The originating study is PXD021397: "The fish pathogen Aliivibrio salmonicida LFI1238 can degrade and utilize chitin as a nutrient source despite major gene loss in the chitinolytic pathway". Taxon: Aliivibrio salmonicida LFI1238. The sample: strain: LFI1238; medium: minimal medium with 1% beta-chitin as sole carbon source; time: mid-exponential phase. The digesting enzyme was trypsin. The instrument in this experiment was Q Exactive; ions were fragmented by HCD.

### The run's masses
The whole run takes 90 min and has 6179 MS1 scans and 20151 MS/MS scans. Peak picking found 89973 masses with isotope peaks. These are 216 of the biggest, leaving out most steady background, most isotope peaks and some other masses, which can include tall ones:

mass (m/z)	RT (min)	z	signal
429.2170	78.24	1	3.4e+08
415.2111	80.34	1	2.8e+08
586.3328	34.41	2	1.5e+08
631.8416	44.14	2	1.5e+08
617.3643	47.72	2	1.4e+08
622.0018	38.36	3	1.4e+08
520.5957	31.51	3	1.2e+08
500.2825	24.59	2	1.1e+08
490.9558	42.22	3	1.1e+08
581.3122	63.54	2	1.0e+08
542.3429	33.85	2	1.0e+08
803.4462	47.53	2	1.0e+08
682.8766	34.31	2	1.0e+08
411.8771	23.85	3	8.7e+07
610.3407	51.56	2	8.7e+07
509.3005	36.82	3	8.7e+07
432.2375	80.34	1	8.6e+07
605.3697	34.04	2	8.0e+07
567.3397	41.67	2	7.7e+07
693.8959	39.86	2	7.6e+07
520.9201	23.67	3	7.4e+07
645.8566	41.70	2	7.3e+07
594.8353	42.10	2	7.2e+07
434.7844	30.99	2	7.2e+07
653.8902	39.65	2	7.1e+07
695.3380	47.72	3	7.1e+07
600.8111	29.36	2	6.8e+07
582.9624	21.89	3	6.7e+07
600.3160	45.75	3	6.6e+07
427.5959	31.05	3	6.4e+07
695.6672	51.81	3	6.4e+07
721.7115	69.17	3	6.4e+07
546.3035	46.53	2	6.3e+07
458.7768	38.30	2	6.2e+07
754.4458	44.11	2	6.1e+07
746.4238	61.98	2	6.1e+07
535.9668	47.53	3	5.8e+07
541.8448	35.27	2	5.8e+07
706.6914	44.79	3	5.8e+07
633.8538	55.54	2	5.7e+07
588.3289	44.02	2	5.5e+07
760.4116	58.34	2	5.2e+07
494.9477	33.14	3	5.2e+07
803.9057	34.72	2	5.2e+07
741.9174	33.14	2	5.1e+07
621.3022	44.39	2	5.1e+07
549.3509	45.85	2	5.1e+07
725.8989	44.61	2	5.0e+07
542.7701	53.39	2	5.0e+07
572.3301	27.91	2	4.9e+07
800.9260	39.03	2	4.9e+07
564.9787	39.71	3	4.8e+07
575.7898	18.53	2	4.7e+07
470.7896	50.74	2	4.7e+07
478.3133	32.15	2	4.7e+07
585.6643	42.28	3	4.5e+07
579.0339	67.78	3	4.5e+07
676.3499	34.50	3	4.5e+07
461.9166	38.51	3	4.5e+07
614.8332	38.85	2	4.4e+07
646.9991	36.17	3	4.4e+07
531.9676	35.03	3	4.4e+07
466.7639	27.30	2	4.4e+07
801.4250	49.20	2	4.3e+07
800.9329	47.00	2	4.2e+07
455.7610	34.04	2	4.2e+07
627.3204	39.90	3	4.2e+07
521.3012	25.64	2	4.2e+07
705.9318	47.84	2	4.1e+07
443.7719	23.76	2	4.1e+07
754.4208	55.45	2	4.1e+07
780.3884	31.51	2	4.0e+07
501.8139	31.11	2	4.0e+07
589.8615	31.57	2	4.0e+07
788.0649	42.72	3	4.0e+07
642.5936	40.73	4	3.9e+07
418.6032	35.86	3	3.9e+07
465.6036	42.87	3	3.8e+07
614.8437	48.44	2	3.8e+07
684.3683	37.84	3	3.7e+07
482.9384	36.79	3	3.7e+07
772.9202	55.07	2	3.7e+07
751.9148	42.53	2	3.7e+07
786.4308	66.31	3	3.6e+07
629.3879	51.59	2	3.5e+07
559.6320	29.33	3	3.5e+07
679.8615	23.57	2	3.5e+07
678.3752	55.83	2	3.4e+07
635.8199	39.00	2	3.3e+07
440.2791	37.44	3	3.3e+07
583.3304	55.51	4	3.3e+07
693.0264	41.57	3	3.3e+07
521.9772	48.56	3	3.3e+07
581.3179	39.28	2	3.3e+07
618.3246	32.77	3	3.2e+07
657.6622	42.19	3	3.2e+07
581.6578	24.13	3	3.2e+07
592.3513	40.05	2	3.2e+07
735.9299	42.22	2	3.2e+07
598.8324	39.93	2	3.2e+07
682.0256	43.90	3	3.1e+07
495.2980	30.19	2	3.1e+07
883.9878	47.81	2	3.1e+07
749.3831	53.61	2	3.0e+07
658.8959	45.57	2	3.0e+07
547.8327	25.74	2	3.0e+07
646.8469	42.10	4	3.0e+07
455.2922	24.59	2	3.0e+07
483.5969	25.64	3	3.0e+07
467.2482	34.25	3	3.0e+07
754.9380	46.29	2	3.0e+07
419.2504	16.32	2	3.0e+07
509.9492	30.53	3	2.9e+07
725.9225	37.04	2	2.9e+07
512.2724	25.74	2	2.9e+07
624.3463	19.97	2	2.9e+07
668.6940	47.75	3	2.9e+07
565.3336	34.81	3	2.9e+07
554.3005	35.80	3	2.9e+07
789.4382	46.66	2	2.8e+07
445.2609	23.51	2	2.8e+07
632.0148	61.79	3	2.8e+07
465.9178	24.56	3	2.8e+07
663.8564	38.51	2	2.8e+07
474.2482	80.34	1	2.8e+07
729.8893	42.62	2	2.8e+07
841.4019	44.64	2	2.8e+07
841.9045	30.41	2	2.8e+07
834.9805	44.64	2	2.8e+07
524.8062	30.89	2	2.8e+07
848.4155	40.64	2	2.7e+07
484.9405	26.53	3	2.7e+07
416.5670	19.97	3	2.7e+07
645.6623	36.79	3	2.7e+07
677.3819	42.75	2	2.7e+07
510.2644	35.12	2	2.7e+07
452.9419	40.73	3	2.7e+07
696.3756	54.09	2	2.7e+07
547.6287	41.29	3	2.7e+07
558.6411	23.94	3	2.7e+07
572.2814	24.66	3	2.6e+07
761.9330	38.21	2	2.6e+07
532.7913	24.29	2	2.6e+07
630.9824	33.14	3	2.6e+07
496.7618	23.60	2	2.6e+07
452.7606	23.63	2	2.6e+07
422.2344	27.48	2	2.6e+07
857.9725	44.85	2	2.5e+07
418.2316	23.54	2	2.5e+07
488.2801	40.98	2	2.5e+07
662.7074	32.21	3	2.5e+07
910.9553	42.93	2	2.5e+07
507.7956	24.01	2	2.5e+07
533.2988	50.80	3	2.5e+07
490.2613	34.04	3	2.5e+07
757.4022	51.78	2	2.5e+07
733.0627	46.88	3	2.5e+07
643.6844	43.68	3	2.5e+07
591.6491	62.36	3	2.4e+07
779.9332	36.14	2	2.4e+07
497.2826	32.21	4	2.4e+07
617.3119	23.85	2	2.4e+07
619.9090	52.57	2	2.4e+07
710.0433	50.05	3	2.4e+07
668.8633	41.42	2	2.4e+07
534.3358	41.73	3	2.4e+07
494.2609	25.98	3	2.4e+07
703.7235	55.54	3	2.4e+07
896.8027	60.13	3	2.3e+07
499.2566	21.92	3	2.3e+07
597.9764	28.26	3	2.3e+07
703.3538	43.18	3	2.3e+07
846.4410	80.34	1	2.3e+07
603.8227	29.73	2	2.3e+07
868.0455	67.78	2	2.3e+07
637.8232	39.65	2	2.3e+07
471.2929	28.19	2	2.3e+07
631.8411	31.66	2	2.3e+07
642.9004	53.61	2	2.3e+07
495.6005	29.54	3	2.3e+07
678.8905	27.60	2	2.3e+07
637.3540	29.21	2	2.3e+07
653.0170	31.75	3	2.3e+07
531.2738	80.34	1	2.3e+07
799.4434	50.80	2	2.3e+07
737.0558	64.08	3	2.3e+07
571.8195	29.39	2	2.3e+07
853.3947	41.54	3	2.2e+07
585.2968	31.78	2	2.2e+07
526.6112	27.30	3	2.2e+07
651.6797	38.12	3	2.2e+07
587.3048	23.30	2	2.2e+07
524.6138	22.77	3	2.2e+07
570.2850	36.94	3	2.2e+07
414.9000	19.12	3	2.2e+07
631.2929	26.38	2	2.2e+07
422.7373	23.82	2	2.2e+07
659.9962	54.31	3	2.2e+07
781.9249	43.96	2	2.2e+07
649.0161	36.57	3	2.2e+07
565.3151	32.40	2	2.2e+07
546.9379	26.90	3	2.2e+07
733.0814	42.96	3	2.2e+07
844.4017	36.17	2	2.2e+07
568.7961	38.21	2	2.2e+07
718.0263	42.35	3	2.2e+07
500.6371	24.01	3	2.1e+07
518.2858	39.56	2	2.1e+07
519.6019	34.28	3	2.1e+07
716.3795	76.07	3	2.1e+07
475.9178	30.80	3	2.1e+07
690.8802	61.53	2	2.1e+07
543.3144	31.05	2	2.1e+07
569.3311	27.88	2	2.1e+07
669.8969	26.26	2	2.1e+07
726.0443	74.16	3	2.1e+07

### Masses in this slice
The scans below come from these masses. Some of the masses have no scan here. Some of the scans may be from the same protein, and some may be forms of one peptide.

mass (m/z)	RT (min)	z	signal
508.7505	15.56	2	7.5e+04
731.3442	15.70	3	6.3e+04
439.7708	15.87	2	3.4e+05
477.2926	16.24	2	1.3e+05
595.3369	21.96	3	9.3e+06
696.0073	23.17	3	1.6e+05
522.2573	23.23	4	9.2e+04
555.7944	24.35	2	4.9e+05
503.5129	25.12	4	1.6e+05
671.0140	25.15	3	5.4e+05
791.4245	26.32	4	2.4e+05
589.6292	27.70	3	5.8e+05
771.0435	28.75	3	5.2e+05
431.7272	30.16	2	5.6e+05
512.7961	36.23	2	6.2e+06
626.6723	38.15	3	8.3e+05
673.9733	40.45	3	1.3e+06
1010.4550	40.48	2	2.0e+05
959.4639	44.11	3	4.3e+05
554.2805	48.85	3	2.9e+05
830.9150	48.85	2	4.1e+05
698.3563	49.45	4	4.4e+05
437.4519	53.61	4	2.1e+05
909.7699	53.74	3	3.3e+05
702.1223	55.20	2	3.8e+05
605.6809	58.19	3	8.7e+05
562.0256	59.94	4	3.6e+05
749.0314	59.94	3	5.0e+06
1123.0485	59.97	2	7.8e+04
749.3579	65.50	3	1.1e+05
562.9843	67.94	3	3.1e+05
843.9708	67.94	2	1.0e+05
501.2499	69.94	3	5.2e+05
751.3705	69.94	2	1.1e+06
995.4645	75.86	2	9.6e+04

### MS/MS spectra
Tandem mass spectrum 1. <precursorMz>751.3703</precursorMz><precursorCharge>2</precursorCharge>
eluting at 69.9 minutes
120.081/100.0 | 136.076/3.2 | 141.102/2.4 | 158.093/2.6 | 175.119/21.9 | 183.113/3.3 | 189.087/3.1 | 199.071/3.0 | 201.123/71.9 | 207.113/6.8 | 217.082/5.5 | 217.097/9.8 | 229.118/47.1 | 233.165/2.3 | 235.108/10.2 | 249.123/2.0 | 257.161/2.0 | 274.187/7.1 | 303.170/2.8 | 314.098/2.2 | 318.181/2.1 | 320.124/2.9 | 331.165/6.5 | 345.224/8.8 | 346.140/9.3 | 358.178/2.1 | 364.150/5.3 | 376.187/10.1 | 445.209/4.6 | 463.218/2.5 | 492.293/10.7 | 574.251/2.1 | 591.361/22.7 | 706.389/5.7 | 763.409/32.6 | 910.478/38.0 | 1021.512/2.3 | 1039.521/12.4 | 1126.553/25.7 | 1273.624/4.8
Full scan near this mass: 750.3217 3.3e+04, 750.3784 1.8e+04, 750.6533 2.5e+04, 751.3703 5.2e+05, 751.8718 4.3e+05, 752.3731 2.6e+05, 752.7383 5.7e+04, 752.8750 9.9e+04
Likeliest peptide: DLFSEFGDVFAVR
Est. probability: 0.99
Alternative assignments: none
Source protein: RNA binding protein (VSAL_I2883, B6ENT0)
Peak annotations:
imm. F	120.081
y1-NH3	158.093
y1	175.119
SE-CO internal	189.087
SE-H2O internal	199.071
a2	201.123
FS-CO internal	207.113
SE internal	217.082
FS-H2O internal	217.097
b2	229.118
FS internal	235.108
y2-NH3	257.161
y2	274.187
VFA internal	318.181
FGD internal	320.124
y3	345.224
FSE-H2O internal	346.140
b3-H2O	358.178
FSE internal	364.150
b3	376.187
b4-H2O	445.209
b4	463.218
y4	492.293
b5-H2O	574.251
y5	591.361
y6	706.389
y7	763.409
y8	910.478
y9-H2O	1021.512
y9	1039.521
y10	1126.553
y11	1273.624

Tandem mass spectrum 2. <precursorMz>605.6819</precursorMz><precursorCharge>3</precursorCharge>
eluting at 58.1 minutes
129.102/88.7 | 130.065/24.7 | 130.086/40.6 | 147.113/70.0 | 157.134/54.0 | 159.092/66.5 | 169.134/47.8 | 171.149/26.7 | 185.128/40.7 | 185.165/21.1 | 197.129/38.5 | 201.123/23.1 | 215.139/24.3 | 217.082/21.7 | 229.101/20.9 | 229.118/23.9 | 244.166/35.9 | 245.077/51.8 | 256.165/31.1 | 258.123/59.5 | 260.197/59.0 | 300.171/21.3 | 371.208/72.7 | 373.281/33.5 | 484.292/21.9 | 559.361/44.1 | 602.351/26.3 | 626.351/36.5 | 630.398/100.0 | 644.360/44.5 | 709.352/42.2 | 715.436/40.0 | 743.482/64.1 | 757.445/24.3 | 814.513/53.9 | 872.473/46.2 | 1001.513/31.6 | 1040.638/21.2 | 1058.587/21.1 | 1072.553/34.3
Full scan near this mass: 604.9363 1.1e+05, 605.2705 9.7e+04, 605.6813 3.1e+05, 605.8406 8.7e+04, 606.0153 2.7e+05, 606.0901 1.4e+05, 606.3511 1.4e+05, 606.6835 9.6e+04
Likeliest peptide: KLATETLDEAIAWLIK
Est. probability: 0.99
Alternative assignments: none
Source protein: DNA gyrase subunit B (gyrB, B6EP49)
Peak annotations:
y1-H2O	129.102
y1-NH3	130.086
y1	147.113
LA-CO internal	157.134
imm. W	159.092
LA internal	185.128
TL-H2O internal	197.129
LD-CO internal	201.123
TL internal	215.139
DE-CO internal	217.082
LD internal	229.118
DE internal	245.077
AIA internal	256.165
AW internal	258.123
y2	260.197
WL internal	300.171
IAW internal	371.208
y3	373.281
IAWL internal	484.292
y4	559.361
b6-H2O	626.351
y5	630.398
b6	644.360
y6	743.482
b7	757.445
y7	814.513
b8	872.473
b9	1001.513
y9	1058.587
b10	1072.553

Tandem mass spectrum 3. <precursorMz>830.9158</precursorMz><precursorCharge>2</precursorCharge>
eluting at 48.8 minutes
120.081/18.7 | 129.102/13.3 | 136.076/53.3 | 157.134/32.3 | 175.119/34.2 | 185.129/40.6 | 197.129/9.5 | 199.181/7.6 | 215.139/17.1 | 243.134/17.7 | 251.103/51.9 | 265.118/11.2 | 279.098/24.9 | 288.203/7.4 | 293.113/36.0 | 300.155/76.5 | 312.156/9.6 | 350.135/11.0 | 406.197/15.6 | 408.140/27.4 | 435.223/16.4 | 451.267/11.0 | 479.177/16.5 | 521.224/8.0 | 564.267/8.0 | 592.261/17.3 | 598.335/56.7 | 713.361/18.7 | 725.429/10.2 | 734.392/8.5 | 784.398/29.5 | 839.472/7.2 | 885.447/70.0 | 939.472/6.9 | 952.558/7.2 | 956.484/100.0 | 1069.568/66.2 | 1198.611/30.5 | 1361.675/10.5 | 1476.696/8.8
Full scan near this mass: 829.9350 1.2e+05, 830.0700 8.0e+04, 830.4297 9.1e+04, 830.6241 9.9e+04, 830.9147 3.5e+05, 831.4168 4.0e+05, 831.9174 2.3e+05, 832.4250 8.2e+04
Likeliest peptide: LADYELATADFYLR
Est. probability: 0.99
Alternative assignments: none
Source protein: Outer membrane protein assembly factor BamD (bamD, B6EGD3)
Peak annotations:
imm. F	120.081
imm. Y	136.076
a2	157.134
y1	175.119
b2	185.129
EL-CO internal	215.139
EL internal	243.134
DY-CO internal	251.103
YE-CO internal	265.118
DY internal	279.098
y2	288.203
YE internal	293.113
b3	300.155
ADY internal	350.135
YEL internal	406.197
DYE internal	408.140
y3	451.267
ADYE internal	479.177
DYEL internal	521.224
a5	564.267
b5	592.261
y4	598.335
y5	713.361
y6	784.398
y7	885.447
y8	956.484
y9	1069.568
y10	1198.611
y11	1361.675
y12	1476.696

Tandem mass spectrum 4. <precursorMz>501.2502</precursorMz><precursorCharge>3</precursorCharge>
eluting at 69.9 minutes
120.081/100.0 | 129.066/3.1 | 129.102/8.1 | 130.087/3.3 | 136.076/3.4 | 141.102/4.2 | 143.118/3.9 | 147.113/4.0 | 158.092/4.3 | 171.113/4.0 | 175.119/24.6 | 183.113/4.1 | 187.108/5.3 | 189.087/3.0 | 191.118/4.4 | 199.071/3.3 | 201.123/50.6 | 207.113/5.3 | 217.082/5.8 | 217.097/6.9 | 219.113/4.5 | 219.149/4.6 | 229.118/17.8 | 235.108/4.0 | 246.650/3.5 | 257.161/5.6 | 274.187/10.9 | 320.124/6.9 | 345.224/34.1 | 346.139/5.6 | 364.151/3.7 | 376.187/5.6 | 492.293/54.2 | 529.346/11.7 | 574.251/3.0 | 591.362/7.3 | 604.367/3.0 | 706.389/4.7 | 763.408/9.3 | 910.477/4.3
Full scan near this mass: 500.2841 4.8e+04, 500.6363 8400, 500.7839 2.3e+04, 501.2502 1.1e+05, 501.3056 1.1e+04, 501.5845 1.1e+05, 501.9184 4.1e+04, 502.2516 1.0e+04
The same neutral mass as scan 1, in a different charge state and at about the same time. Recurring here: that scan's y1, y2, y3, y4, y5, y6, y7 and y8.
Likeliest peptide: DLFSEFGDVFAVR
Est. probability: 0.99
Alternative assignments: none
Source protein: RNA binding protein (VSAL_I2883, B6ENT0)
Peak annotations:
imm. F	120.081
AV-CO internal	143.118
y1-NH3	158.092
AV internal	171.113
y1	175.119
SE-CO internal	189.087
FA-CO internal	191.118
SE-H2O internal	199.071
a2	201.123
FS-CO internal	207.113
SE internal	217.082
FS-H2O internal	217.097
FA internal	219.113
b2	229.118
FS internal	235.108
y4++	246.650
y2-NH3	257.161
y2	274.187
FGD internal	320.124
y3	345.224
FSE-H2O internal	346.139
FSE internal	364.151
b3	376.187
y4	492.293
b5-H2O	574.251
y5	591.362
y6	706.389
y7	763.408
y8	910.477

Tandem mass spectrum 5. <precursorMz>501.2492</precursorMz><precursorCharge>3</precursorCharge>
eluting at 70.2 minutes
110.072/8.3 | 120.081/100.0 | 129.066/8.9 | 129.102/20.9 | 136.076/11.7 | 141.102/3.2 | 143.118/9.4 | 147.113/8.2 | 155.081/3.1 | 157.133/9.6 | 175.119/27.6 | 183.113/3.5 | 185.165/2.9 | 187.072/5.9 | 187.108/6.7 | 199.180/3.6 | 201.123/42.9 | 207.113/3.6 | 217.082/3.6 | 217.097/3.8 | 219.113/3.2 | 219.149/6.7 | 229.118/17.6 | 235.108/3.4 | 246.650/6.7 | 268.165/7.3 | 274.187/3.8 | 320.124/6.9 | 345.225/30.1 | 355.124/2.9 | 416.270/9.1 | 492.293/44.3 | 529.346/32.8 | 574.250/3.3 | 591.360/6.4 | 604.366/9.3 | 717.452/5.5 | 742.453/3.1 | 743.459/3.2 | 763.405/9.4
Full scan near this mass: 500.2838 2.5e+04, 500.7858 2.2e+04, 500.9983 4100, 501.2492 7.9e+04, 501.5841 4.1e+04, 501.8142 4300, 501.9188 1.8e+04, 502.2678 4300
Same neutral mass as scan 1, in a different charge state and at about the same time. Shared peaks include that scan's b2, y1, y2, y3, y4, y5 and y7.
Likeliest peptide: DLFSEFGDVFAVR
Est. probability: 0.99
Alternative assignments: none
Source protein: RNA binding protein (VSAL_I2883, B6ENT0)
Peak annotations:
imm. F	120.081
y1	175.119
a2	201.123
FS-CO internal	207.113
SE internal	217.082
FS-H2O internal	217.097
FA internal	219.113
b2	229.118
FS internal	235.108
y4++	246.650
y2	274.187
FGD internal	320.124
y3	345.225
y4	492.293
b5-H2O	574.250
y5	591.360
y7	763.405

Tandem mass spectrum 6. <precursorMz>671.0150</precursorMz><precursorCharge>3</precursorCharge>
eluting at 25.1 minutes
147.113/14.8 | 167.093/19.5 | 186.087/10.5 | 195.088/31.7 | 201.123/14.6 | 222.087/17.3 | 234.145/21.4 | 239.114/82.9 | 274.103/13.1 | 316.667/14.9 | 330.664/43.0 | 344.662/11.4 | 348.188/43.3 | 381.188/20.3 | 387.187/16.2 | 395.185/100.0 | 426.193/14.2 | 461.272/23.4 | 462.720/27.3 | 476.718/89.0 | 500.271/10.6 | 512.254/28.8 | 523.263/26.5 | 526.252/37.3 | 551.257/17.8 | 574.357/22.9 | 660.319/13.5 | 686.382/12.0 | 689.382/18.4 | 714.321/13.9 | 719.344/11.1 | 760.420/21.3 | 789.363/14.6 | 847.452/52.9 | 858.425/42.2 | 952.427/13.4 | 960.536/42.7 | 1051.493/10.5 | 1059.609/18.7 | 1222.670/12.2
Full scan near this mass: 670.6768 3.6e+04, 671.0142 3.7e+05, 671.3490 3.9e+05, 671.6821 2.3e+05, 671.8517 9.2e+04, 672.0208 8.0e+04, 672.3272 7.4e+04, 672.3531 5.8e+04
Likeliest peptide: THGVQHEYVLSADLLNSK
Est. probability: 0.99
Alternative assignments: none
Source protein: DNA gyrase subunit B (gyrB, B6EP49)
Peak annotations:
y1	147.113
HG-CO internal	167.093
HG internal	195.088
LS internal	201.123
y2	234.145
b2	239.114
SAD internal	274.103
b6++	330.664
y3	348.188
LSAD internal	387.187
b7++	395.185
y4	461.272
b8++	476.718
b5	523.263
b9++	526.252
y5	574.357
b6	660.319
y6	689.382
b13++	719.344
y7	760.420
b7	789.363
y8	847.452
b8	952.427
y9	960.536
b9	1051.493
y10	1059.609
y11	1222.670

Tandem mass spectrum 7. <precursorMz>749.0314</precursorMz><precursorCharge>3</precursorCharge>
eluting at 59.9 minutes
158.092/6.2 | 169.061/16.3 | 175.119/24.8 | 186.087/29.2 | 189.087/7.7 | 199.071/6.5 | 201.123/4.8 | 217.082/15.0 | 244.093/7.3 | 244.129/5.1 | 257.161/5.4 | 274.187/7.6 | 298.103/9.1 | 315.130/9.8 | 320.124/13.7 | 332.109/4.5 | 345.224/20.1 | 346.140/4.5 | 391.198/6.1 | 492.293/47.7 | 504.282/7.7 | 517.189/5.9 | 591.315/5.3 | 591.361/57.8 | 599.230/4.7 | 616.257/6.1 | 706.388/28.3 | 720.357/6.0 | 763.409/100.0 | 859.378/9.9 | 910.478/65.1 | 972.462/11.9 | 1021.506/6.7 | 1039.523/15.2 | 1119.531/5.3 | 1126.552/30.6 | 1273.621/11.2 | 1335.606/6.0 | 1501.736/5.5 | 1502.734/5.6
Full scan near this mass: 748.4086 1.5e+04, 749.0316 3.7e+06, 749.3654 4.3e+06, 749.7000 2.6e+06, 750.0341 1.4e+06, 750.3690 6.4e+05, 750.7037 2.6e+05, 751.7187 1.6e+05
Against scan 4, the neutral mass is about 743.34 Da heavier. Shared peaks include that scan's y1, y2, y3, y4, y5, y6, y7 and y8. Shifted by that mass: scan 4's b2 to 972.462 (b9 here), b3 to 1119.531 (b10 here).
Likeliest peptide: ANESDVKDLFSEFGDVFAVR
Est. probability: 0.99
Alternative assignments: none
Source protein: RNA binding protein (VSAL_I2883, B6ENT0)
Peak annotations:
a2	158.092
b2-NH3	169.061
y1	175.119
b2	186.087
ES-CO internal	189.087
ES-H2O internal	199.071
ES internal	217.082
NE internal	244.093
KD internal	244.129
y2-NH3	257.161
y2	274.187
b3-NH3	298.103
b3	315.130
FGD internal	320.124
ESD internal	332.109
y3	345.224
y4	492.293
KDLF internal	504.282
b5	517.189
y5	591.361
b6-NH3	599.230
b6	616.257
y6	706.388
y7	763.409
b8	859.378
y8	910.478
b9	972.462
y9-H2O	1021.506
y9	1039.523
b10	1119.531
y10	1126.552
y11	1273.621
b12	1335.606
y13	1501.736
y13 isotope	1502.734

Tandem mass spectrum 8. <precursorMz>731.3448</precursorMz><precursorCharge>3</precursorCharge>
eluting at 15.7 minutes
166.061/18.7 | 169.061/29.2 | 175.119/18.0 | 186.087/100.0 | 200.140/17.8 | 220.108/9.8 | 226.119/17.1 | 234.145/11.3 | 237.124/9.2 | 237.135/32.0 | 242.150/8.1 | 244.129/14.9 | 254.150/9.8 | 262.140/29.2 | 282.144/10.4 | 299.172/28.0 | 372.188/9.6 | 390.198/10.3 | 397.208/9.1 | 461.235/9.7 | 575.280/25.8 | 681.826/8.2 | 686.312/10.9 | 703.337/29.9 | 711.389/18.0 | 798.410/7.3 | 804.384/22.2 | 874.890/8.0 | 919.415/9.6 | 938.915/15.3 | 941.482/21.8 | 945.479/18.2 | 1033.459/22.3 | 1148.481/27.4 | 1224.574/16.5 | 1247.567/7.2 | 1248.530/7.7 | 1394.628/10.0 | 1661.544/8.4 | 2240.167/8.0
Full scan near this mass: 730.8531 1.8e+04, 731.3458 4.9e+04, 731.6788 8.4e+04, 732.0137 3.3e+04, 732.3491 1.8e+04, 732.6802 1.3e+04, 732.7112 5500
Likeliest peptide: ANLQQDKFVDNDTQNAQDK
Est. probability: 0.99
Alternative assignments: none
Source protein: Ribonuclease E (rne, B6EIZ2)
Peak annotations:
b2-NH3	169.061
b2	186.087
LQ internal	242.150
y2-H2O	244.129
y2	262.140
b3-NH3	282.144
b3	299.172
y3-H2O	372.188
y3	390.198
y4	461.235
y5	575.280
y6-NH3	686.312
y6	703.337
b7	798.410
y7	804.384
y15-NH3++	874.890
y8	919.415
y16-NH3++	938.915
b8	945.479
y9	1033.459
y10	1148.481
y12	1394.628

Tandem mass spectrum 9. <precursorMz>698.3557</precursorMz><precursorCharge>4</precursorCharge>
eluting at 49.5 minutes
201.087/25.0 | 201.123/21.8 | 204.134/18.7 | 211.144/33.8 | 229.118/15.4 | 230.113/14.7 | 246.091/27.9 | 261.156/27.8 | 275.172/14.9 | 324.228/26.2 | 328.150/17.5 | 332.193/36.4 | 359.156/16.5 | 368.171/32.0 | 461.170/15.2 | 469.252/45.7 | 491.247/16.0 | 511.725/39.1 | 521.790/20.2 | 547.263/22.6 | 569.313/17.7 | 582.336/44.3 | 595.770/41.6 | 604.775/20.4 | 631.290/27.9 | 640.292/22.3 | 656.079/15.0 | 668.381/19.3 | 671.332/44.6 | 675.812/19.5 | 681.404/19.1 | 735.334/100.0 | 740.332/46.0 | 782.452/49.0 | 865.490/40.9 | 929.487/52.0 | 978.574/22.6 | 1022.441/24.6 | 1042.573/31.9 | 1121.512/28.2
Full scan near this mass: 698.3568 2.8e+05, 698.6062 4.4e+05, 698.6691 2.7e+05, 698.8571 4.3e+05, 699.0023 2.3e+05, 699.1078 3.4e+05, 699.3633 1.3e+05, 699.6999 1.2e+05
Likeliest peptide: GIPTEIHEEEGVSAAEVIM(ox)TVLHAGGK
Est. probability: 0.90
Alternative assignments: none
Source protein: DNA gyrase subunit B (gyrB, B6EP49)
Peak annotations:
y2	204.134
SAA internal	230.113
y3	261.156
PTE internal	328.150
y4	332.193
SAAE internal	359.156
y5	469.252
y10++	521.790
y6	582.336
y7	681.404
y8	782.452
y9-CH4SO	865.490
y9	929.487
y10-CH4SO	978.574
y10	1042.573
Further peaks fit a co-eluting peptide: MNPLLVSVEDNFPM(ox)TDAGK, 3+, precursor 698.67. Ions: b2 246.091, y3 275.172, y5 491.247, b5 569.313, b6 668.381, y7 735.334

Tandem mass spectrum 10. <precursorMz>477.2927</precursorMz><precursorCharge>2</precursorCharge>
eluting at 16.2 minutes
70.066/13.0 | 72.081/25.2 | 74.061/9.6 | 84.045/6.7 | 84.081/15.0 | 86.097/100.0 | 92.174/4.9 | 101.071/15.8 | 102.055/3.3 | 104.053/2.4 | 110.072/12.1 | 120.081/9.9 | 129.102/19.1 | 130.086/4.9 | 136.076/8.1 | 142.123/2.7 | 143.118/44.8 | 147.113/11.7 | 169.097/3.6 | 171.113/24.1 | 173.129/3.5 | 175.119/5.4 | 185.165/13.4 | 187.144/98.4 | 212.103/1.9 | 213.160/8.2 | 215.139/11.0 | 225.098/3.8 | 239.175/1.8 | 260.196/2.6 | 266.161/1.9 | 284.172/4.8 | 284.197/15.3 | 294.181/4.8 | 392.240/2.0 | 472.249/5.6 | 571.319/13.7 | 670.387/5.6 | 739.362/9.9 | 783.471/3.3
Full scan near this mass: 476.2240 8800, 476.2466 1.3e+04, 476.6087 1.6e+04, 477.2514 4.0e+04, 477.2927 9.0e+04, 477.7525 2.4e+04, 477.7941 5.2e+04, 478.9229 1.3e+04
Likeliest peptide: GILVVTSHK
Est. probability: 0.99
Alternative assignments: none
Source protein: ATP-grasp domain-containing protein (VSAL_I1881, B6EGI6)
Peak annotations:
imm. V	72.081
imm. T	74.061
imm. K-NH3	84.081
imm. L/I	86.097
imm. H	110.072
y1-H2O	129.102
y1-NH3	130.086
a2	143.118
y1	147.113
b2	171.113
LV-CO internal	185.165
LV internal	213.160
SH internal	225.098
y2-H2O	266.161
y2	284.172
b3	284.197
y7++	392.240
y4	472.249
y5	571.319
y6	670.387
y7	783.471

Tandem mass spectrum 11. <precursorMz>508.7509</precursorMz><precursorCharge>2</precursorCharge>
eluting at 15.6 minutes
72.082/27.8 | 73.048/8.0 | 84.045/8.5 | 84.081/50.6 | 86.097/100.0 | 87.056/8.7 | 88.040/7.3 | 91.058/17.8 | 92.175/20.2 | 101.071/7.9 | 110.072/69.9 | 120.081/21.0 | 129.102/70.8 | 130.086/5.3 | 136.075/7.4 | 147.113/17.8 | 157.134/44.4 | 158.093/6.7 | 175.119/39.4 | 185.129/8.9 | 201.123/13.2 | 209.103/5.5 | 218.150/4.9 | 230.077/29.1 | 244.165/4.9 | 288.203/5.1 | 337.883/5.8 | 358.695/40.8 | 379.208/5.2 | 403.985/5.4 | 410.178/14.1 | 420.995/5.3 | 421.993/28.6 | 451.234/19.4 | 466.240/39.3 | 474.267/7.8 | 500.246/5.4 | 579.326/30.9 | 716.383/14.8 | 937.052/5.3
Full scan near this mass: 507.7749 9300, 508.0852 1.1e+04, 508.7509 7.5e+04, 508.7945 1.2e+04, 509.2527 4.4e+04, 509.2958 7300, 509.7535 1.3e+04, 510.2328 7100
Likeliest peptide: DGGAHLSGFR
Est. probability: 0.99
Alternative assignments: none
Source protein: DNA gyrase subunit B (gyrB, B6EP49)
Peak annotations:
imm. L/I	86.097
a1	88.040
imm. H	110.072
imm. F	120.081
y1-NH3	158.093
y1	175.119
LS internal	201.123
AH internal	209.103
b3	230.077
y6++	358.695
y3	379.208
y9++	451.234
y4	466.240
y5	579.326
y6	716.383

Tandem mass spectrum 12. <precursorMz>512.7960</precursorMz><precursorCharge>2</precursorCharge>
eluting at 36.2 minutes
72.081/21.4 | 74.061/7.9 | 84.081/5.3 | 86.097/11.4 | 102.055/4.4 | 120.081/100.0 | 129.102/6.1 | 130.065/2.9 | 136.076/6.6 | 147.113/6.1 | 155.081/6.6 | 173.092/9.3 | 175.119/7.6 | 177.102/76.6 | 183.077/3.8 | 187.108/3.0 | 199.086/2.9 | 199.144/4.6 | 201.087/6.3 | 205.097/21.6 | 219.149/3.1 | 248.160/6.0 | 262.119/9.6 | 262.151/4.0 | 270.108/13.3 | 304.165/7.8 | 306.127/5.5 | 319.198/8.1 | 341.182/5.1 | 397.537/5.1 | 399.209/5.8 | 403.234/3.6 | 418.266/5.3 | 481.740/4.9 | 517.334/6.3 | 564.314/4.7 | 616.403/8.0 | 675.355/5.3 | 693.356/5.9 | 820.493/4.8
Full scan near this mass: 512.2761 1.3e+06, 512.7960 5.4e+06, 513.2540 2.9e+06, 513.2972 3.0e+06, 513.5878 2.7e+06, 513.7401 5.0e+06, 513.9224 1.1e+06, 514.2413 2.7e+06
Likeliest peptide: GFGFVVVATK
Est. probability: 0.99
Alternative assignments: none
Source protein: RNA binding protein (VSAL_I2883, B6ENT0)
Peak annotations:
imm. V	72.081
imm. T	74.061
imm. K-NH3	84.081
imm. F	120.081
y1-H2O	129.102
y1	147.113
AT-H2O internal	155.081
AT internal	173.092
a2	177.102
VV internal	199.144
b2	205.097
y2	248.160
b3	262.119
GFV internal	304.165
y3	319.198
GFVV internal	403.234
y4	418.266
y5	517.334
y6	616.403
y8	820.493

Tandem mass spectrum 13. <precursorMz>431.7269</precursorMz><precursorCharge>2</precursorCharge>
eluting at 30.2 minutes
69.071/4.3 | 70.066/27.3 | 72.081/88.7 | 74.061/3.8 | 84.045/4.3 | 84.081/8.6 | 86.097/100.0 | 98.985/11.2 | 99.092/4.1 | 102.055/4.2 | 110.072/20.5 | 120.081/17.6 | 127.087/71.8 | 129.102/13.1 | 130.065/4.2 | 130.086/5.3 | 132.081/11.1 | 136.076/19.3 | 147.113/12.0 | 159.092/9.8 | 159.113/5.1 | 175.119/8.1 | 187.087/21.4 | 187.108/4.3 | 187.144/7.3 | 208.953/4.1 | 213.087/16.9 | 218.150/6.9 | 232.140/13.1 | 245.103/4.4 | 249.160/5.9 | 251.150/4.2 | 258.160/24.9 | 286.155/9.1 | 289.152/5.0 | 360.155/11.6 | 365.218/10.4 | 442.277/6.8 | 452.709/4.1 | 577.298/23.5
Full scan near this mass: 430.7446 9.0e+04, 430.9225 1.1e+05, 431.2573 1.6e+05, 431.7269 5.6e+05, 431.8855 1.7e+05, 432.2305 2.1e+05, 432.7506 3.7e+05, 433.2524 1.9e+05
Likeliest peptide: VWPDFAK
Est. probability: 0.95
Alternative assignments: none
Source protein: Ribonuclease E (rne, B6EIZ2)
Peak annotations:
imm. P	70.066
imm. V	72.081
imm. K-NH3	84.081
imm. F	120.081
y1-H2O	129.102
y1-NH3	130.086
y1	147.113
imm. W	159.092
y2	218.150
a2	258.160
b2	286.155
y5++	289.152
PDF internal	360.155
y3	365.218
y5	577.298

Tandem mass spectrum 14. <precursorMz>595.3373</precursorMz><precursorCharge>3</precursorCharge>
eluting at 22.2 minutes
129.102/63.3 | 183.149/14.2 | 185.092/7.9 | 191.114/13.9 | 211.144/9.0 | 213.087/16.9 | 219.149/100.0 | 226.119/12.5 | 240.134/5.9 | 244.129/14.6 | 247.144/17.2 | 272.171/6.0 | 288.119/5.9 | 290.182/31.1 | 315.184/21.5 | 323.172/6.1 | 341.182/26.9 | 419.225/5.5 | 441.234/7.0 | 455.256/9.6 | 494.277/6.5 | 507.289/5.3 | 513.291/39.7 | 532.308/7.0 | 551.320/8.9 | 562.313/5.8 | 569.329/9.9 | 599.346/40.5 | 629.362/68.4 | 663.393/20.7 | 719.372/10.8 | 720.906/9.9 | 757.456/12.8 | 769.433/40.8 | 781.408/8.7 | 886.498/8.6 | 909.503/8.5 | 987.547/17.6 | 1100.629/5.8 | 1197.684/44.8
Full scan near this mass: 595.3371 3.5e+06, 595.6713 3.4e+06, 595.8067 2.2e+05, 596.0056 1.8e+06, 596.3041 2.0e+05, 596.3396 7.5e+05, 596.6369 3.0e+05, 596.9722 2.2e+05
Likeliest peptide: no peptide assigned

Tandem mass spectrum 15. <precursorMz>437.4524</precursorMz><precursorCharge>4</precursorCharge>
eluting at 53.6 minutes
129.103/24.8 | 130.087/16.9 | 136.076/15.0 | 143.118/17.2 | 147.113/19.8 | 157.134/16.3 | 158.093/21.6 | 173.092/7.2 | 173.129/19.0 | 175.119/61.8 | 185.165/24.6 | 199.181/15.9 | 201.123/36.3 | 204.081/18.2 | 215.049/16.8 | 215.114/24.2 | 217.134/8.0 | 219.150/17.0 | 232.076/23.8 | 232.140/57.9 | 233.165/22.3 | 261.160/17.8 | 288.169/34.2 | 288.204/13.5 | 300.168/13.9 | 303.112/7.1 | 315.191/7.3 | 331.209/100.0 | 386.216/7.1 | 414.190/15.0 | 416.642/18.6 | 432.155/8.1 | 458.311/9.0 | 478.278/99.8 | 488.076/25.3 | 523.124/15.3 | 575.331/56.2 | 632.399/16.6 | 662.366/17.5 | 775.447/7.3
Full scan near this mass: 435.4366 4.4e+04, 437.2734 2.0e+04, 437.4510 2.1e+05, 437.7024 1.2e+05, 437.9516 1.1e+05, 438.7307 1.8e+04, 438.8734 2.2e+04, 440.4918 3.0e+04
Likeliest peptide: unassigned

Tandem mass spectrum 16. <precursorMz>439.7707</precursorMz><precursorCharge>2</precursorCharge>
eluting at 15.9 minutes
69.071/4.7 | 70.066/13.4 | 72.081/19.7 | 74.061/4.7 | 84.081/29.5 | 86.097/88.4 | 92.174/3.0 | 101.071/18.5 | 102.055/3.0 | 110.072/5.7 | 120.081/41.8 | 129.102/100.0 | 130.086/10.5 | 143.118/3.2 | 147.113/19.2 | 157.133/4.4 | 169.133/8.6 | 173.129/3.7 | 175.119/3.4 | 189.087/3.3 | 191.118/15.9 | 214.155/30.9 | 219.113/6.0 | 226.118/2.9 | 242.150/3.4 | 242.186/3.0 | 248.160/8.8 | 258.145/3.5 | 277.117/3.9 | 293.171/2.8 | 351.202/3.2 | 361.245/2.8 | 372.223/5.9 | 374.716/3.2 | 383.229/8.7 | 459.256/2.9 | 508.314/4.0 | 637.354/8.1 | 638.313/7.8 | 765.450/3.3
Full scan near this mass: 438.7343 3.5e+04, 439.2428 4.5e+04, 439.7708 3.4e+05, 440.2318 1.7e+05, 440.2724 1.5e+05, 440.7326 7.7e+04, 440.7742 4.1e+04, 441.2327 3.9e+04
Likeliest peptide: IKEFLTK
Est. probability: 0.99
Alternative assignments: none
Source protein: Translation initiation factor SUI1 (VSAL_II0636, B6ERQ6)
Peak annotations:
imm. T	74.061
imm. K-NH3	84.081
imm. L/I	86.097
imm. E	102.055
imm. F	120.081
y1-H2O	129.102
y1-NH3	130.086
y1	147.113
b2	242.186
y2	248.160
y3	361.245
y6-NH3++	374.716
y6++	383.229
y4	508.314
y5	637.354
y6	765.450

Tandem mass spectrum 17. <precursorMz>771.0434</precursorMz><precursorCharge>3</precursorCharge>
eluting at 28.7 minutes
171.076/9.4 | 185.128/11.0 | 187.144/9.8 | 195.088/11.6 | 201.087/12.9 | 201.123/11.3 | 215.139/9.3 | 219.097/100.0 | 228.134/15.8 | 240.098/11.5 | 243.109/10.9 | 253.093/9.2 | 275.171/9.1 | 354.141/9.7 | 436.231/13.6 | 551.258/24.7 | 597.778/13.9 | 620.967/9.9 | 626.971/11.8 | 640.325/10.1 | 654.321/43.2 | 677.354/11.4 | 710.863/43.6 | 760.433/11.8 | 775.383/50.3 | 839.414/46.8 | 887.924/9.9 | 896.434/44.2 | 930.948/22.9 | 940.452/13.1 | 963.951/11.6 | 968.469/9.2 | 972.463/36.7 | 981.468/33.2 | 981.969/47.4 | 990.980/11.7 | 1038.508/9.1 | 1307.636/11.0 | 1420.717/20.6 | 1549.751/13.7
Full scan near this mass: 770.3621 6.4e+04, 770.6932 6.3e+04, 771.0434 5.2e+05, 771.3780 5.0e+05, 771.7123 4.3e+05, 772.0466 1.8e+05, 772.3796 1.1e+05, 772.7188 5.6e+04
Likeliest peptide: LNAHDGSVDRELLEQNSTLAE
Est. probability: 0.99
Alternative assignments: none
Source protein: Anti-sigma-E factor RseA (VSAL_I2530, B6EKN4)
Peak annotations:
LA internal	185.128
TL-CO internal	187.144
y2-H2O	201.087
TL internal	215.139
y2	219.097
b2	228.134
QN internal	243.109
HD internal	253.093
b4	436.231
b5	551.258
b11++	597.778
b12++	654.321
b13++	710.863
b14++	775.383
b15++	839.414
b16-NH3++	887.924
b16++	896.434
b17-H2O++	930.948
b18-H2O++	981.468
b18-NH3++	981.969
b19-NH3++	1038.508
b12	1307.636
b13	1420.717
b14	1549.751

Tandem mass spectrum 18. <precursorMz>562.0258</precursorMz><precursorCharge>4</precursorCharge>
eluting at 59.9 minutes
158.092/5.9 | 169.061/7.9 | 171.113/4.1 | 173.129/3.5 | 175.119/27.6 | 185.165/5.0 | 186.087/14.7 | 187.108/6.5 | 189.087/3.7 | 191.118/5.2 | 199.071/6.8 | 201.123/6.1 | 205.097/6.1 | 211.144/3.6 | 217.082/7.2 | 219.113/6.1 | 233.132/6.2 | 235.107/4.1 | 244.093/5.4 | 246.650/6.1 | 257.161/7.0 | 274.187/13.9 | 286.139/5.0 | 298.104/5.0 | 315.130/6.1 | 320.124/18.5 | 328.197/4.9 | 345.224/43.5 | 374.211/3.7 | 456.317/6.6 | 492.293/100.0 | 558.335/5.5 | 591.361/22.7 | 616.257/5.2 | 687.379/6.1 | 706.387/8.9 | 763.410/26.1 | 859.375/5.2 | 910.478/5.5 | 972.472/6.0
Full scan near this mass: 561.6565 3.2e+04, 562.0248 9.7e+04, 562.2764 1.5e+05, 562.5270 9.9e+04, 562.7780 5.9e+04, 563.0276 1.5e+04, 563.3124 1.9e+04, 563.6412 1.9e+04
The same neutral mass as scan 7, at another charge and at about the same time. The peaks in common include that scan's y1, y2, y3, y4, y5, y6, y7 and y8.
Likeliest peptide: ANESDVKDLFSEFGDVFAVR
Est. probability: 0.99
Alternative assignments: none
Source protein: RNA binding protein (VSAL_I2883, B6ENT0)
Peak annotations:
a2	158.092
b2-NH3	169.061
AV internal	171.113
y1	175.119
b2	186.087
ES-CO internal	189.087
FA-CO internal	191.118
ES-H2O internal	199.071
FG internal	205.097
ES internal	217.082
FA internal	219.113
FS internal	235.107
NE internal	244.093
y4++	246.650
y2-NH3	257.161
y2	274.187
b3-NH3	298.104
b3	315.130
FGD internal	320.124
y3-NH3	328.197
y3	345.224
y4	492.293
y5	591.361
b6	616.257
y6	706.387
y7	763.410
b8	859.375
y8	910.478
b9	972.472

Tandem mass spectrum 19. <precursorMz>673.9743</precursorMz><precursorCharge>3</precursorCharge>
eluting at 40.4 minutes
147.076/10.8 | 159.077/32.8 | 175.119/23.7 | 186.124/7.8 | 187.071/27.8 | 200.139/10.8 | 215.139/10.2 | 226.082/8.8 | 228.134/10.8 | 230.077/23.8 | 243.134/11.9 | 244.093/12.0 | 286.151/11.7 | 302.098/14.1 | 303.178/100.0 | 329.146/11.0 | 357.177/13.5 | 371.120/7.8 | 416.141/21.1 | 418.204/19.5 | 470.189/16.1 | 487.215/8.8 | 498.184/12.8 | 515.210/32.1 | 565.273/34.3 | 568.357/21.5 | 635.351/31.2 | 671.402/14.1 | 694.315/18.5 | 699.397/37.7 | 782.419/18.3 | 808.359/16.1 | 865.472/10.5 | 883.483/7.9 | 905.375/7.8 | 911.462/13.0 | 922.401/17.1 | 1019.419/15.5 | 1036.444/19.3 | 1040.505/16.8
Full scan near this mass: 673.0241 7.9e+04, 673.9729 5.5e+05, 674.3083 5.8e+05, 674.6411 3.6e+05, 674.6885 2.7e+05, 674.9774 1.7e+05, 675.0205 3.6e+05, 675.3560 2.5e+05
Likeliest peptide: DADNVIENLNNNEFDQR
Est. probability: 0.99
Alternative assignments: none
Source protein: RNA binding protein (VSAL_I2883, B6ENT0)
Peak annotations:
a2	159.077
y1	175.119
b2	187.071
NL-CO internal	200.139
IE-CO internal	215.139
EN-H2O internal	226.082
NL internal	228.134
DN internal	230.077
IE internal	243.134
EN internal	244.093
y2-NH3	286.151
b3	302.098
y2	303.178
DNV internal	329.146
IEN internal	357.177
b4	416.141
y3	418.204
a5	487.215
b5-NH3	498.184
b5	515.210
y4	565.273
y5	694.315
y6	808.359
y7-NH3	905.375
y7	922.401
y8-NH3	1019.419
y8	1036.444
Further peaks fit a co-eluting peptide: RGIAAVMPSVEEFPYTVR, 3+, precursor 674.69. Ions: b6 568.357, y5 635.351, b7 699.397, y6 782.419, b9 883.483, y7 911.462, y8 1040.505

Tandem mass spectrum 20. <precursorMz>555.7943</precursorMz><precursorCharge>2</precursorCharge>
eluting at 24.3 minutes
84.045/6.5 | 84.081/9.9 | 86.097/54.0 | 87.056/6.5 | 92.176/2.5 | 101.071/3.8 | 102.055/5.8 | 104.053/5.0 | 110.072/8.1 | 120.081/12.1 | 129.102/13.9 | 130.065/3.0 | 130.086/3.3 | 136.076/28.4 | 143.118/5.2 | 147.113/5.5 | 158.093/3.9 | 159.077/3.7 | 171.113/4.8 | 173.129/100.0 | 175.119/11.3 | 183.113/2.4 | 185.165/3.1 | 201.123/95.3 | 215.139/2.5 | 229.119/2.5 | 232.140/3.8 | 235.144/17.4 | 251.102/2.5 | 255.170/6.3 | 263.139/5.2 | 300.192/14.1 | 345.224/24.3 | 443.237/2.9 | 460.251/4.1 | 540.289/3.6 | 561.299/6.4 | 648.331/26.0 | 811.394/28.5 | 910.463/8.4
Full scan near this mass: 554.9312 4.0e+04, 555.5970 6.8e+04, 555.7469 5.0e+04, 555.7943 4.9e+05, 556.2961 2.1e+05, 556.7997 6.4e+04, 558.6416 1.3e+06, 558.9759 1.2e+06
Likeliest peptide: SLVYSTDIGR
Est. probability: 0.99
Alternative assignments: none
Source protein: Translation initiation factor SUI1 (VSAL_II0636, B6ERQ6)
Peak annotations:
imm. L/I	86.097
imm. Y	136.076
IG-CO internal	143.118
y1-NH3	158.093
IG internal	171.113
a2	173.129
y1	175.119
b2-H2O	183.113
b2	201.123
DI internal	229.119
y2	232.140
VY-CO internal	235.144
YS internal	251.102
VY internal	263.139
b3	300.192
y3	345.224
y4	460.251
y5	561.299
y6	648.331
y7	811.394
y8	910.463

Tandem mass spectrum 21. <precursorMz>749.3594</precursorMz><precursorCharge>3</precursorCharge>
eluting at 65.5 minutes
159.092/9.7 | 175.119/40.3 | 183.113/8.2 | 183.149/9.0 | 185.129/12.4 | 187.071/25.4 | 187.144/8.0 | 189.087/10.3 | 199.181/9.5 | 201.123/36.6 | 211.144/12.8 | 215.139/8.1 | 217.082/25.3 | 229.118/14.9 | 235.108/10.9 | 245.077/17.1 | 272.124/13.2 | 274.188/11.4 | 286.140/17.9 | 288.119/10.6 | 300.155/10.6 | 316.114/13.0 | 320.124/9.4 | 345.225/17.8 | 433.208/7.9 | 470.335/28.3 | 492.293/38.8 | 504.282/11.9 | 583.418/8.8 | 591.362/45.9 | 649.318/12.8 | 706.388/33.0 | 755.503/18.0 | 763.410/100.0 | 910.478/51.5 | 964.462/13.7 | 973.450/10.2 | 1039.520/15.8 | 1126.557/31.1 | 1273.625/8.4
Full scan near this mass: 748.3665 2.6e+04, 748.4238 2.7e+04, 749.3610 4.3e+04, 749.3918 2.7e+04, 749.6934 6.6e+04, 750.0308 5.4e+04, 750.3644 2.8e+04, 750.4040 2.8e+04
Compared with scan 18, this peptide measures about 0.98 Da heavier. Shared peaks include scan 18's y1, y2, y3, y4, y5, y6, y7 and y8. Moved by the same mass: scan 18's b2 to 187.071, b3 to 316.114, b9 to 973.450.
Likeliest peptide: AN(deam)ESDVKDLFSEFGDVFAVR
Est. probability: 0.98
Alternative assignments: none
Source protein: RNA binding protein (VSAL_I2883, B6ENT0)
Peak annotations:
y1	175.119
b2	187.071
ES-CO internal	189.087
DL-CO internal	201.123
ES internal	217.082
DL internal	229.118
FS internal	235.108
N(deam)E internal	245.077
GDV internal	272.124
y2	274.188
a3	288.119
b3	316.114
FGD internal	320.124
y3	345.225
DVFA internal	433.208
y4	492.293
KDLF internal	504.282
y5	591.362
y6	706.388
y7	763.410
y8	910.478
b9	973.450
y9	1039.520
y10	1126.557
y11	1273.625

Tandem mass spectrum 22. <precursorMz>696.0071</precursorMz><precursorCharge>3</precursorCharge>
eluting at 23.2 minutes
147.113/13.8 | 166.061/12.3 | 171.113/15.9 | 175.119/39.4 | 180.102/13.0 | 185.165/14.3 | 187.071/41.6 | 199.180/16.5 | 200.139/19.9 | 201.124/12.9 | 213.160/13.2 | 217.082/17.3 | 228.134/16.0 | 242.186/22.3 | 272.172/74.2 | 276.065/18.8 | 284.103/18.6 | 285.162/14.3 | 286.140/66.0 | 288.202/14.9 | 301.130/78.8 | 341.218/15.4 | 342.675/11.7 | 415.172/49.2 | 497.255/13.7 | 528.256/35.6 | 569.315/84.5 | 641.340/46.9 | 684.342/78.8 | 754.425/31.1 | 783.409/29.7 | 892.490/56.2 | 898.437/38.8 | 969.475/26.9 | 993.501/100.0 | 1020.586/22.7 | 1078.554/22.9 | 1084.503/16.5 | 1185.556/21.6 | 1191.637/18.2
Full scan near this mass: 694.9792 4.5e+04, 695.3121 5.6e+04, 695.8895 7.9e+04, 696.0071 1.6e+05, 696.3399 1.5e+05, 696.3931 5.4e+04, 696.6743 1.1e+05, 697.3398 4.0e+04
Likeliest peptide: YHNIIIM(ox)TDADVDGSHIR
Est. probability: 0.99
Alternative assignments: none
Source protein: DNA gyrase subunit B (gyrB, B6EP49)
Peak annotations:
y1	175.119
DA internal	187.071
NI-CO internal	200.139
TD internal	217.082
NI internal	228.134
y5++	285.162
ADV internal	286.140
y2	288.202
b2	301.130
NII internal	341.218
y6++	342.675
b3	415.172
b4	528.256
y5	569.315
b5	641.340
y6	684.342
b6	754.425
y7	783.409
y8	898.437
y9	969.475
y10	1084.503
y11	1185.556

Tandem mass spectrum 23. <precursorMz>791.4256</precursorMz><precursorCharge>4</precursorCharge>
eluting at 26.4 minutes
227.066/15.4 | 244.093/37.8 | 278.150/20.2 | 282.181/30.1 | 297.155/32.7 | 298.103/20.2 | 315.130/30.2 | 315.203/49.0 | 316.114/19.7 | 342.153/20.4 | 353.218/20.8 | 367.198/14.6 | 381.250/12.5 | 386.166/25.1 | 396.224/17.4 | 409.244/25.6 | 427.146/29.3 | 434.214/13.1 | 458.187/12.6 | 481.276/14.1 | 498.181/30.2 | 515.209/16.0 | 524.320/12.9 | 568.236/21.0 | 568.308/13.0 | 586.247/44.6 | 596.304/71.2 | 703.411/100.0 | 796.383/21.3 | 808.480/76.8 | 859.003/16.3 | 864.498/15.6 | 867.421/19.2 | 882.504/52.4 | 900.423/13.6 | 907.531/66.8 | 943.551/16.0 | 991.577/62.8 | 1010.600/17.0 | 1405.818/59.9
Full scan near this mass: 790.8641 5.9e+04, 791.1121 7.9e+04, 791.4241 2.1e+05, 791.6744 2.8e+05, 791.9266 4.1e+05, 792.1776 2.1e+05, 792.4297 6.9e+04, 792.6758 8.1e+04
Likeliest peptide: QDEAAAPLAAQDPAPTPIPAQVKPVENKPAK
Est. probability: 0.90
Alternative assignments: none
Source protein: Ribonuclease E (rne, B6EIZ2)
Peak annotations:
b2-NH3	227.066
b2	244.093
APL internal	282.181
PAQ internal	297.155
DEA-H2O internal	298.103
AQD internal	315.130
y3	315.203
DEA internal	316.114
AAPL internal	353.218
PAPT internal	367.198
AAQD internal	386.166
PAQV internal	396.224
PTPI internal	409.244
b4-NH3	427.146
PLAAQ internal	481.276
b5-NH3	498.181
b5	515.209
PAQVK internal	524.320
b6-H2O	568.236
PVENK internal	568.308
b6	586.247
PLAAQD internal	596.304
y13++	703.411
b8	796.383
y15++	808.480
y16++	859.003
y8-H2O	864.498
b9	867.421
y8	882.504
y17++	907.531
y19++	991.577
y9	1010.600
y13	1405.818

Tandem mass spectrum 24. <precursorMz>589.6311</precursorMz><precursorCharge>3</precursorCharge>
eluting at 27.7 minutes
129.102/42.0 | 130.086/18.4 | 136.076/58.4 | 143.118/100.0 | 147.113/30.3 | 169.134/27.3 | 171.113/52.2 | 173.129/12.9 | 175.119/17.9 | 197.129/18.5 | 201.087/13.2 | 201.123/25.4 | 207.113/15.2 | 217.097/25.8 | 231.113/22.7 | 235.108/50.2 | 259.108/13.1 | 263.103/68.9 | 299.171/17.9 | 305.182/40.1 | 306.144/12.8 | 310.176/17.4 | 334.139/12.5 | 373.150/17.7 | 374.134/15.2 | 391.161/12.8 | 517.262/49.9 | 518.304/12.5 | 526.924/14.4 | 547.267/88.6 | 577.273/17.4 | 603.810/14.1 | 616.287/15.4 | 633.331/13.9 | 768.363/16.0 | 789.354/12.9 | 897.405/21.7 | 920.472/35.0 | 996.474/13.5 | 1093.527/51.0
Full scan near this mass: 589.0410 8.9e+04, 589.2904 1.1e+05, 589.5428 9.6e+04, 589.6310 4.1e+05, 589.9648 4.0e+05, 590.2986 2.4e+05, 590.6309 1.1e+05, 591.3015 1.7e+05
Likeliest peptide: AVQFDLPVENHPDTGK
Est. probability: 0.99
Alternative assignments: none
Source protein: ATP-grasp domain-containing protein (VSAL_I1881, B6EGI6)
Peak annotations:
y1-H2O	129.102
y1-NH3	130.086
a2	143.118
y1	147.113
PV-CO internal	169.134
b2	171.113
PV internal	197.129
FD-CO internal	235.108
FD internal	263.103
b3	299.171
y3	305.182
QFD internal	391.161
y5	517.262
y10++	547.267
PVENH internal	577.273
y11++	603.810
y7	768.363
y8	897.405
y9	996.474
y10	1093.527

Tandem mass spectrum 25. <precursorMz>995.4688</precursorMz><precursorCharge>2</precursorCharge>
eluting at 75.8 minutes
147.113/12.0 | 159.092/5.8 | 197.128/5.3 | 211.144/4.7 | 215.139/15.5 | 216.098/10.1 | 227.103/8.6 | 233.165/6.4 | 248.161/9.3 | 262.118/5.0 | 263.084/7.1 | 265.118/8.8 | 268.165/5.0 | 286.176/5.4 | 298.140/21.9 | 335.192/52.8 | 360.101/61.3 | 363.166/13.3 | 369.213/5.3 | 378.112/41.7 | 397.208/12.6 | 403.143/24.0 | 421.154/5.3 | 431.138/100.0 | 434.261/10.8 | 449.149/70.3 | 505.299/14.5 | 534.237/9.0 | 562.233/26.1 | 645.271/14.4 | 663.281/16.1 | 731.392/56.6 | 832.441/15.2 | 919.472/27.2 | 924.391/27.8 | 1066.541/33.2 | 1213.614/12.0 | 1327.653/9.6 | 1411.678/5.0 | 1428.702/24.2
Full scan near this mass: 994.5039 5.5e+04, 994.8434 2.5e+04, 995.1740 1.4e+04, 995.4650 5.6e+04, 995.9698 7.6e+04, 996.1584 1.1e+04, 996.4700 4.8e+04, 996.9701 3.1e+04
Likeliest peptide: C(pyrocam)FSAITNFFSTPEAVSTK
Est. probability: 0.70
Alternative assignments: none
Source protein: Ribonuclease E (rne, B6EIZ2), if the peptide is right
Peak annotations:
y1	147.113
IT-H2O internal	197.128
IT internal	215.139
TN internal	216.098
PE internal	227.103
y2	248.161
NF internal	262.118
a2	263.084
AIT-H2O internal	268.165
AIT internal	286.176
PEA internal	298.140
y3	335.192
b3-H2O	360.101
TNF internal	363.166
b3	378.112
PEAV internal	397.208
a4	421.154
b4-H2O	431.138
y4	434.261
b4	449.149
y5	505.299
a5	534.237
b5	562.233
b6-H2O	645.271
b6	663.281
y7	731.392
y8	832.441
y9	919.472
b8	924.391
y10	1066.541
y11	1213.614
y12	1327.653
y13-NH3	1411.678
y13	1428.702

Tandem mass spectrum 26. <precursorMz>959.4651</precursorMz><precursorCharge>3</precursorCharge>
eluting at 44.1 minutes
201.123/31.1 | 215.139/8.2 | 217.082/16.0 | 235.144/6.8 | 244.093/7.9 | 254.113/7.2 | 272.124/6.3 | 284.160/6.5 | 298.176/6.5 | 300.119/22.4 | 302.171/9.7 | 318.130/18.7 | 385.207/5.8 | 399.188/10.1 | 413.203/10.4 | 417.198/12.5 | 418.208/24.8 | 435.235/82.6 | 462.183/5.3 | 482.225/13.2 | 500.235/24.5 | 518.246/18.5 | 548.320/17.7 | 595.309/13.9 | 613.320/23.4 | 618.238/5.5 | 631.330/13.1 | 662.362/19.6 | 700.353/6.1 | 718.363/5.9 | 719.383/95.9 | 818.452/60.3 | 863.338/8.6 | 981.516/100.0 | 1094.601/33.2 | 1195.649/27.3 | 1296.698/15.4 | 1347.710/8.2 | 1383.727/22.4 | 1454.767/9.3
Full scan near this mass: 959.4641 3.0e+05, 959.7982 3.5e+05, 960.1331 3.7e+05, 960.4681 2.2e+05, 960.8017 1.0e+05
Likeliest peptide: TVTDTISSADTSDQASTTLYVGNLPYR
Est. probability: 0.99
Alternative assignments: none
Source protein: RNA binding protein (VSAL_I2883, B6ENT0)
Peak annotations:
b2	201.123
TI internal	215.139
TD internal	217.082
DQ internal	244.093
b3-H2O	284.160
TDT-H2O internal	300.119
b3	302.171
TDT internal	318.130
b4-H2O	399.188
b4	417.198
y3-NH3	418.208
y3	435.235
b5-H2O	500.235
b5	518.246
y4	548.320
b6-H2O	613.320
b6	631.330
y5	662.362
b7-H2O	700.353
b7	718.363
y6	719.383
y7	818.452
y8	981.516
y9	1094.601
y10	1195.649
y11	1296.698
y12	1383.727
y13	1454.767

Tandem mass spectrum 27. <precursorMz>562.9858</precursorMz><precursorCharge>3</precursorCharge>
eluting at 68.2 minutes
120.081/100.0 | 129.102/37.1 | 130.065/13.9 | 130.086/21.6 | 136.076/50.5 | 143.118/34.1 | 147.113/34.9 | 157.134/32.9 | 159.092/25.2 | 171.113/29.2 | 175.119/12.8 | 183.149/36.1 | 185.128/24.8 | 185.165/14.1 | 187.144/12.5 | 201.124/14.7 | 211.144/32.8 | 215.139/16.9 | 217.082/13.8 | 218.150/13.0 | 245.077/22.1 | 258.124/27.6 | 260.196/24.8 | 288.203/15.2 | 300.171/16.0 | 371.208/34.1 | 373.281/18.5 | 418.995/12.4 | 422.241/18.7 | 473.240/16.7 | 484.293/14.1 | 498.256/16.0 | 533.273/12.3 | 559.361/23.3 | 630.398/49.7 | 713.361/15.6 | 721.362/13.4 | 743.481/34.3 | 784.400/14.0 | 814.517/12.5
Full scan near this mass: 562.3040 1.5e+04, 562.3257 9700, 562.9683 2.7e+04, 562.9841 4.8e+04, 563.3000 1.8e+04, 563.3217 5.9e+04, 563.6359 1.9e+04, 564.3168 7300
Against scan 2, the neutral mass is about 128.09 Da lighter. The peaks in common include that scan's y1, y2, y3, y4, y5, y6 and y7.
Likeliest peptide: LATETLDEAIAWLIK
Est. probability: 0.90
Alternative assignments: none
Source protein: DNA gyrase subunit B (gyrB, B6EP49)
Peak annotations:
y1-H2O	129.102
y1-NH3	130.086
y1	147.113
a2	157.134
imm. W	159.092
b2	185.128
y3++	187.144
y2	260.196
IAW internal	371.208
y3	373.281
IAWL internal	484.293
b5-H2O	498.256
y4	559.361
y5	630.398
y6	743.481
y7	814.517

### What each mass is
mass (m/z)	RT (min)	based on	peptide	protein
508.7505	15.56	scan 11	DGGAHLSGFR	gyrB
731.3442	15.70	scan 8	ANLQQDKFVDNDTQNAQDK	rne
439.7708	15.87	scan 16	IKEFLTK	Translation initiation factor SUI1 (B6ERQ6)
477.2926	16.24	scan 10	GILVVTSHK	ATP-grasp domain-containing protein (B6EGI6)
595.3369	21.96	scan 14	unknown	-
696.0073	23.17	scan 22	YHNIIIM(ox)TDADVDGSHIR	gyrB
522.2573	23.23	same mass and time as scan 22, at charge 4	YHNIIIM(ox)TDADVDGSHIR	gyrB
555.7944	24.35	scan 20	SLVYSTDIGR	Translation initiation factor SUI1 (B6ERQ6)
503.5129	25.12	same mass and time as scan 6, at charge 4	THGVQHEYVLSADLLNSK	gyrB
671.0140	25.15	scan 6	THGVQHEYVLSADLLNSK	gyrB
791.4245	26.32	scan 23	QDEAAAPLAAQDPAPTPIPAQVKPVENKPAK	rne
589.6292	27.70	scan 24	AVQFDLPVENHPDTGK	ATP-grasp domain-containing protein (B6EGI6)
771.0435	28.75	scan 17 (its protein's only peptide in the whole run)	LNAHDGSVDRELLEQNSTLAE	Anti-sigma-E factor RseA (B6EKN4) (rests on one peptide)
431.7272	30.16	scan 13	VWPDFAK	rne
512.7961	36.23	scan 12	GFGFVVVATK	RNA binding protein (B6ENT0)
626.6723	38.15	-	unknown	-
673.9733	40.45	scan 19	DADNVIENLNNNEFDQR	RNA binding protein (B6ENT0)
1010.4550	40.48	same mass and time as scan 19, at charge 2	DADNVIENLNNNEFDQR	RNA binding protein (B6ENT0)
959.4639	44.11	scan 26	TVTDTISSADTSDQASTTLYVGNLPYR	RNA binding protein (B6ENT0)
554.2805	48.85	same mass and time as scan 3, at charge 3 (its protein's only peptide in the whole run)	LADYELATADFYLR	bamD (rests on one peptide)
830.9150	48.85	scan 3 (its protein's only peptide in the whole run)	LADYELATADFYLR	bamD (rests on one peptide)
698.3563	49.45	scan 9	GIPTEIHEEEGVSAAEVIM(ox)TVLHAGGK	gyrB
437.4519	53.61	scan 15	unknown	-
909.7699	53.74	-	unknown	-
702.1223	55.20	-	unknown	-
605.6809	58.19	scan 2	KLATETLDEAIAWLIK	gyrB
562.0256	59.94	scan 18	ANESDVKDLFSEFGDVFAVR	RNA binding protein (B6ENT0)
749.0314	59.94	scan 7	ANESDVKDLFSEFGDVFAVR	RNA binding protein (B6ENT0)
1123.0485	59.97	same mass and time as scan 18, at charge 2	ANESDVKDLFSEFGDVFAVR	RNA binding protein (B6ENT0)
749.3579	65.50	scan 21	AN(deam)ESDVKDLFSEFGDVFAVR	RNA binding protein (B6ENT0)
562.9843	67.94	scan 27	LATETLDEAIAWLIK	gyrB
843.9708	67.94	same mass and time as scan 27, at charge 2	LATETLDEAIAWLIK	gyrB
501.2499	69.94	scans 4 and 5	DLFSEFGDVFAVR	RNA binding protein (B6ENT0)
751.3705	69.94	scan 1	DLFSEFGDVFAVR	RNA binding protein (B6ENT0)
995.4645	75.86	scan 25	C(pyrocam)FSAITNFFSTPEAVSTK (uncertain)	rne, if the peptide is right

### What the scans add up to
- Scans 1, 4, 5, 7, 12, 18, 19, 21 and 26: 5 peptides of RNA binding protein (VSAL_I2883, B6ENT0). These scans cover residues 56-102 and 114-140 of its 161 residues.
- Scans 2, 6, 9, 11, 22 and 27: 6 peptides of DNA gyrase subunit B (gyrB, B6EP49). These scans cover residues 77-103, 279-288, 492-509, 669-686 and 714-729 of its 805 residues.
- Scans 8, 13 and 23: 3 peptides of Ribonuclease E (rne, B6EIZ2). These scans cover residues 637-667, 814-820 and 827-845 of its 1015 residues. Scan 25 may belong here too.
- Scans 10 and 24: 2 peptides of ATP-grasp domain-containing protein (VSAL_I1881, B6EGI6). These scans cover residues 94-102 and 209-224 of its 321 residues.
- Scans 16 and 20: 2 peptides of Translation initiation factor SUI1 (VSAL_II0636, B6ERQ6). These scans cover residues 2-11 and 87-93 of its 103 residues.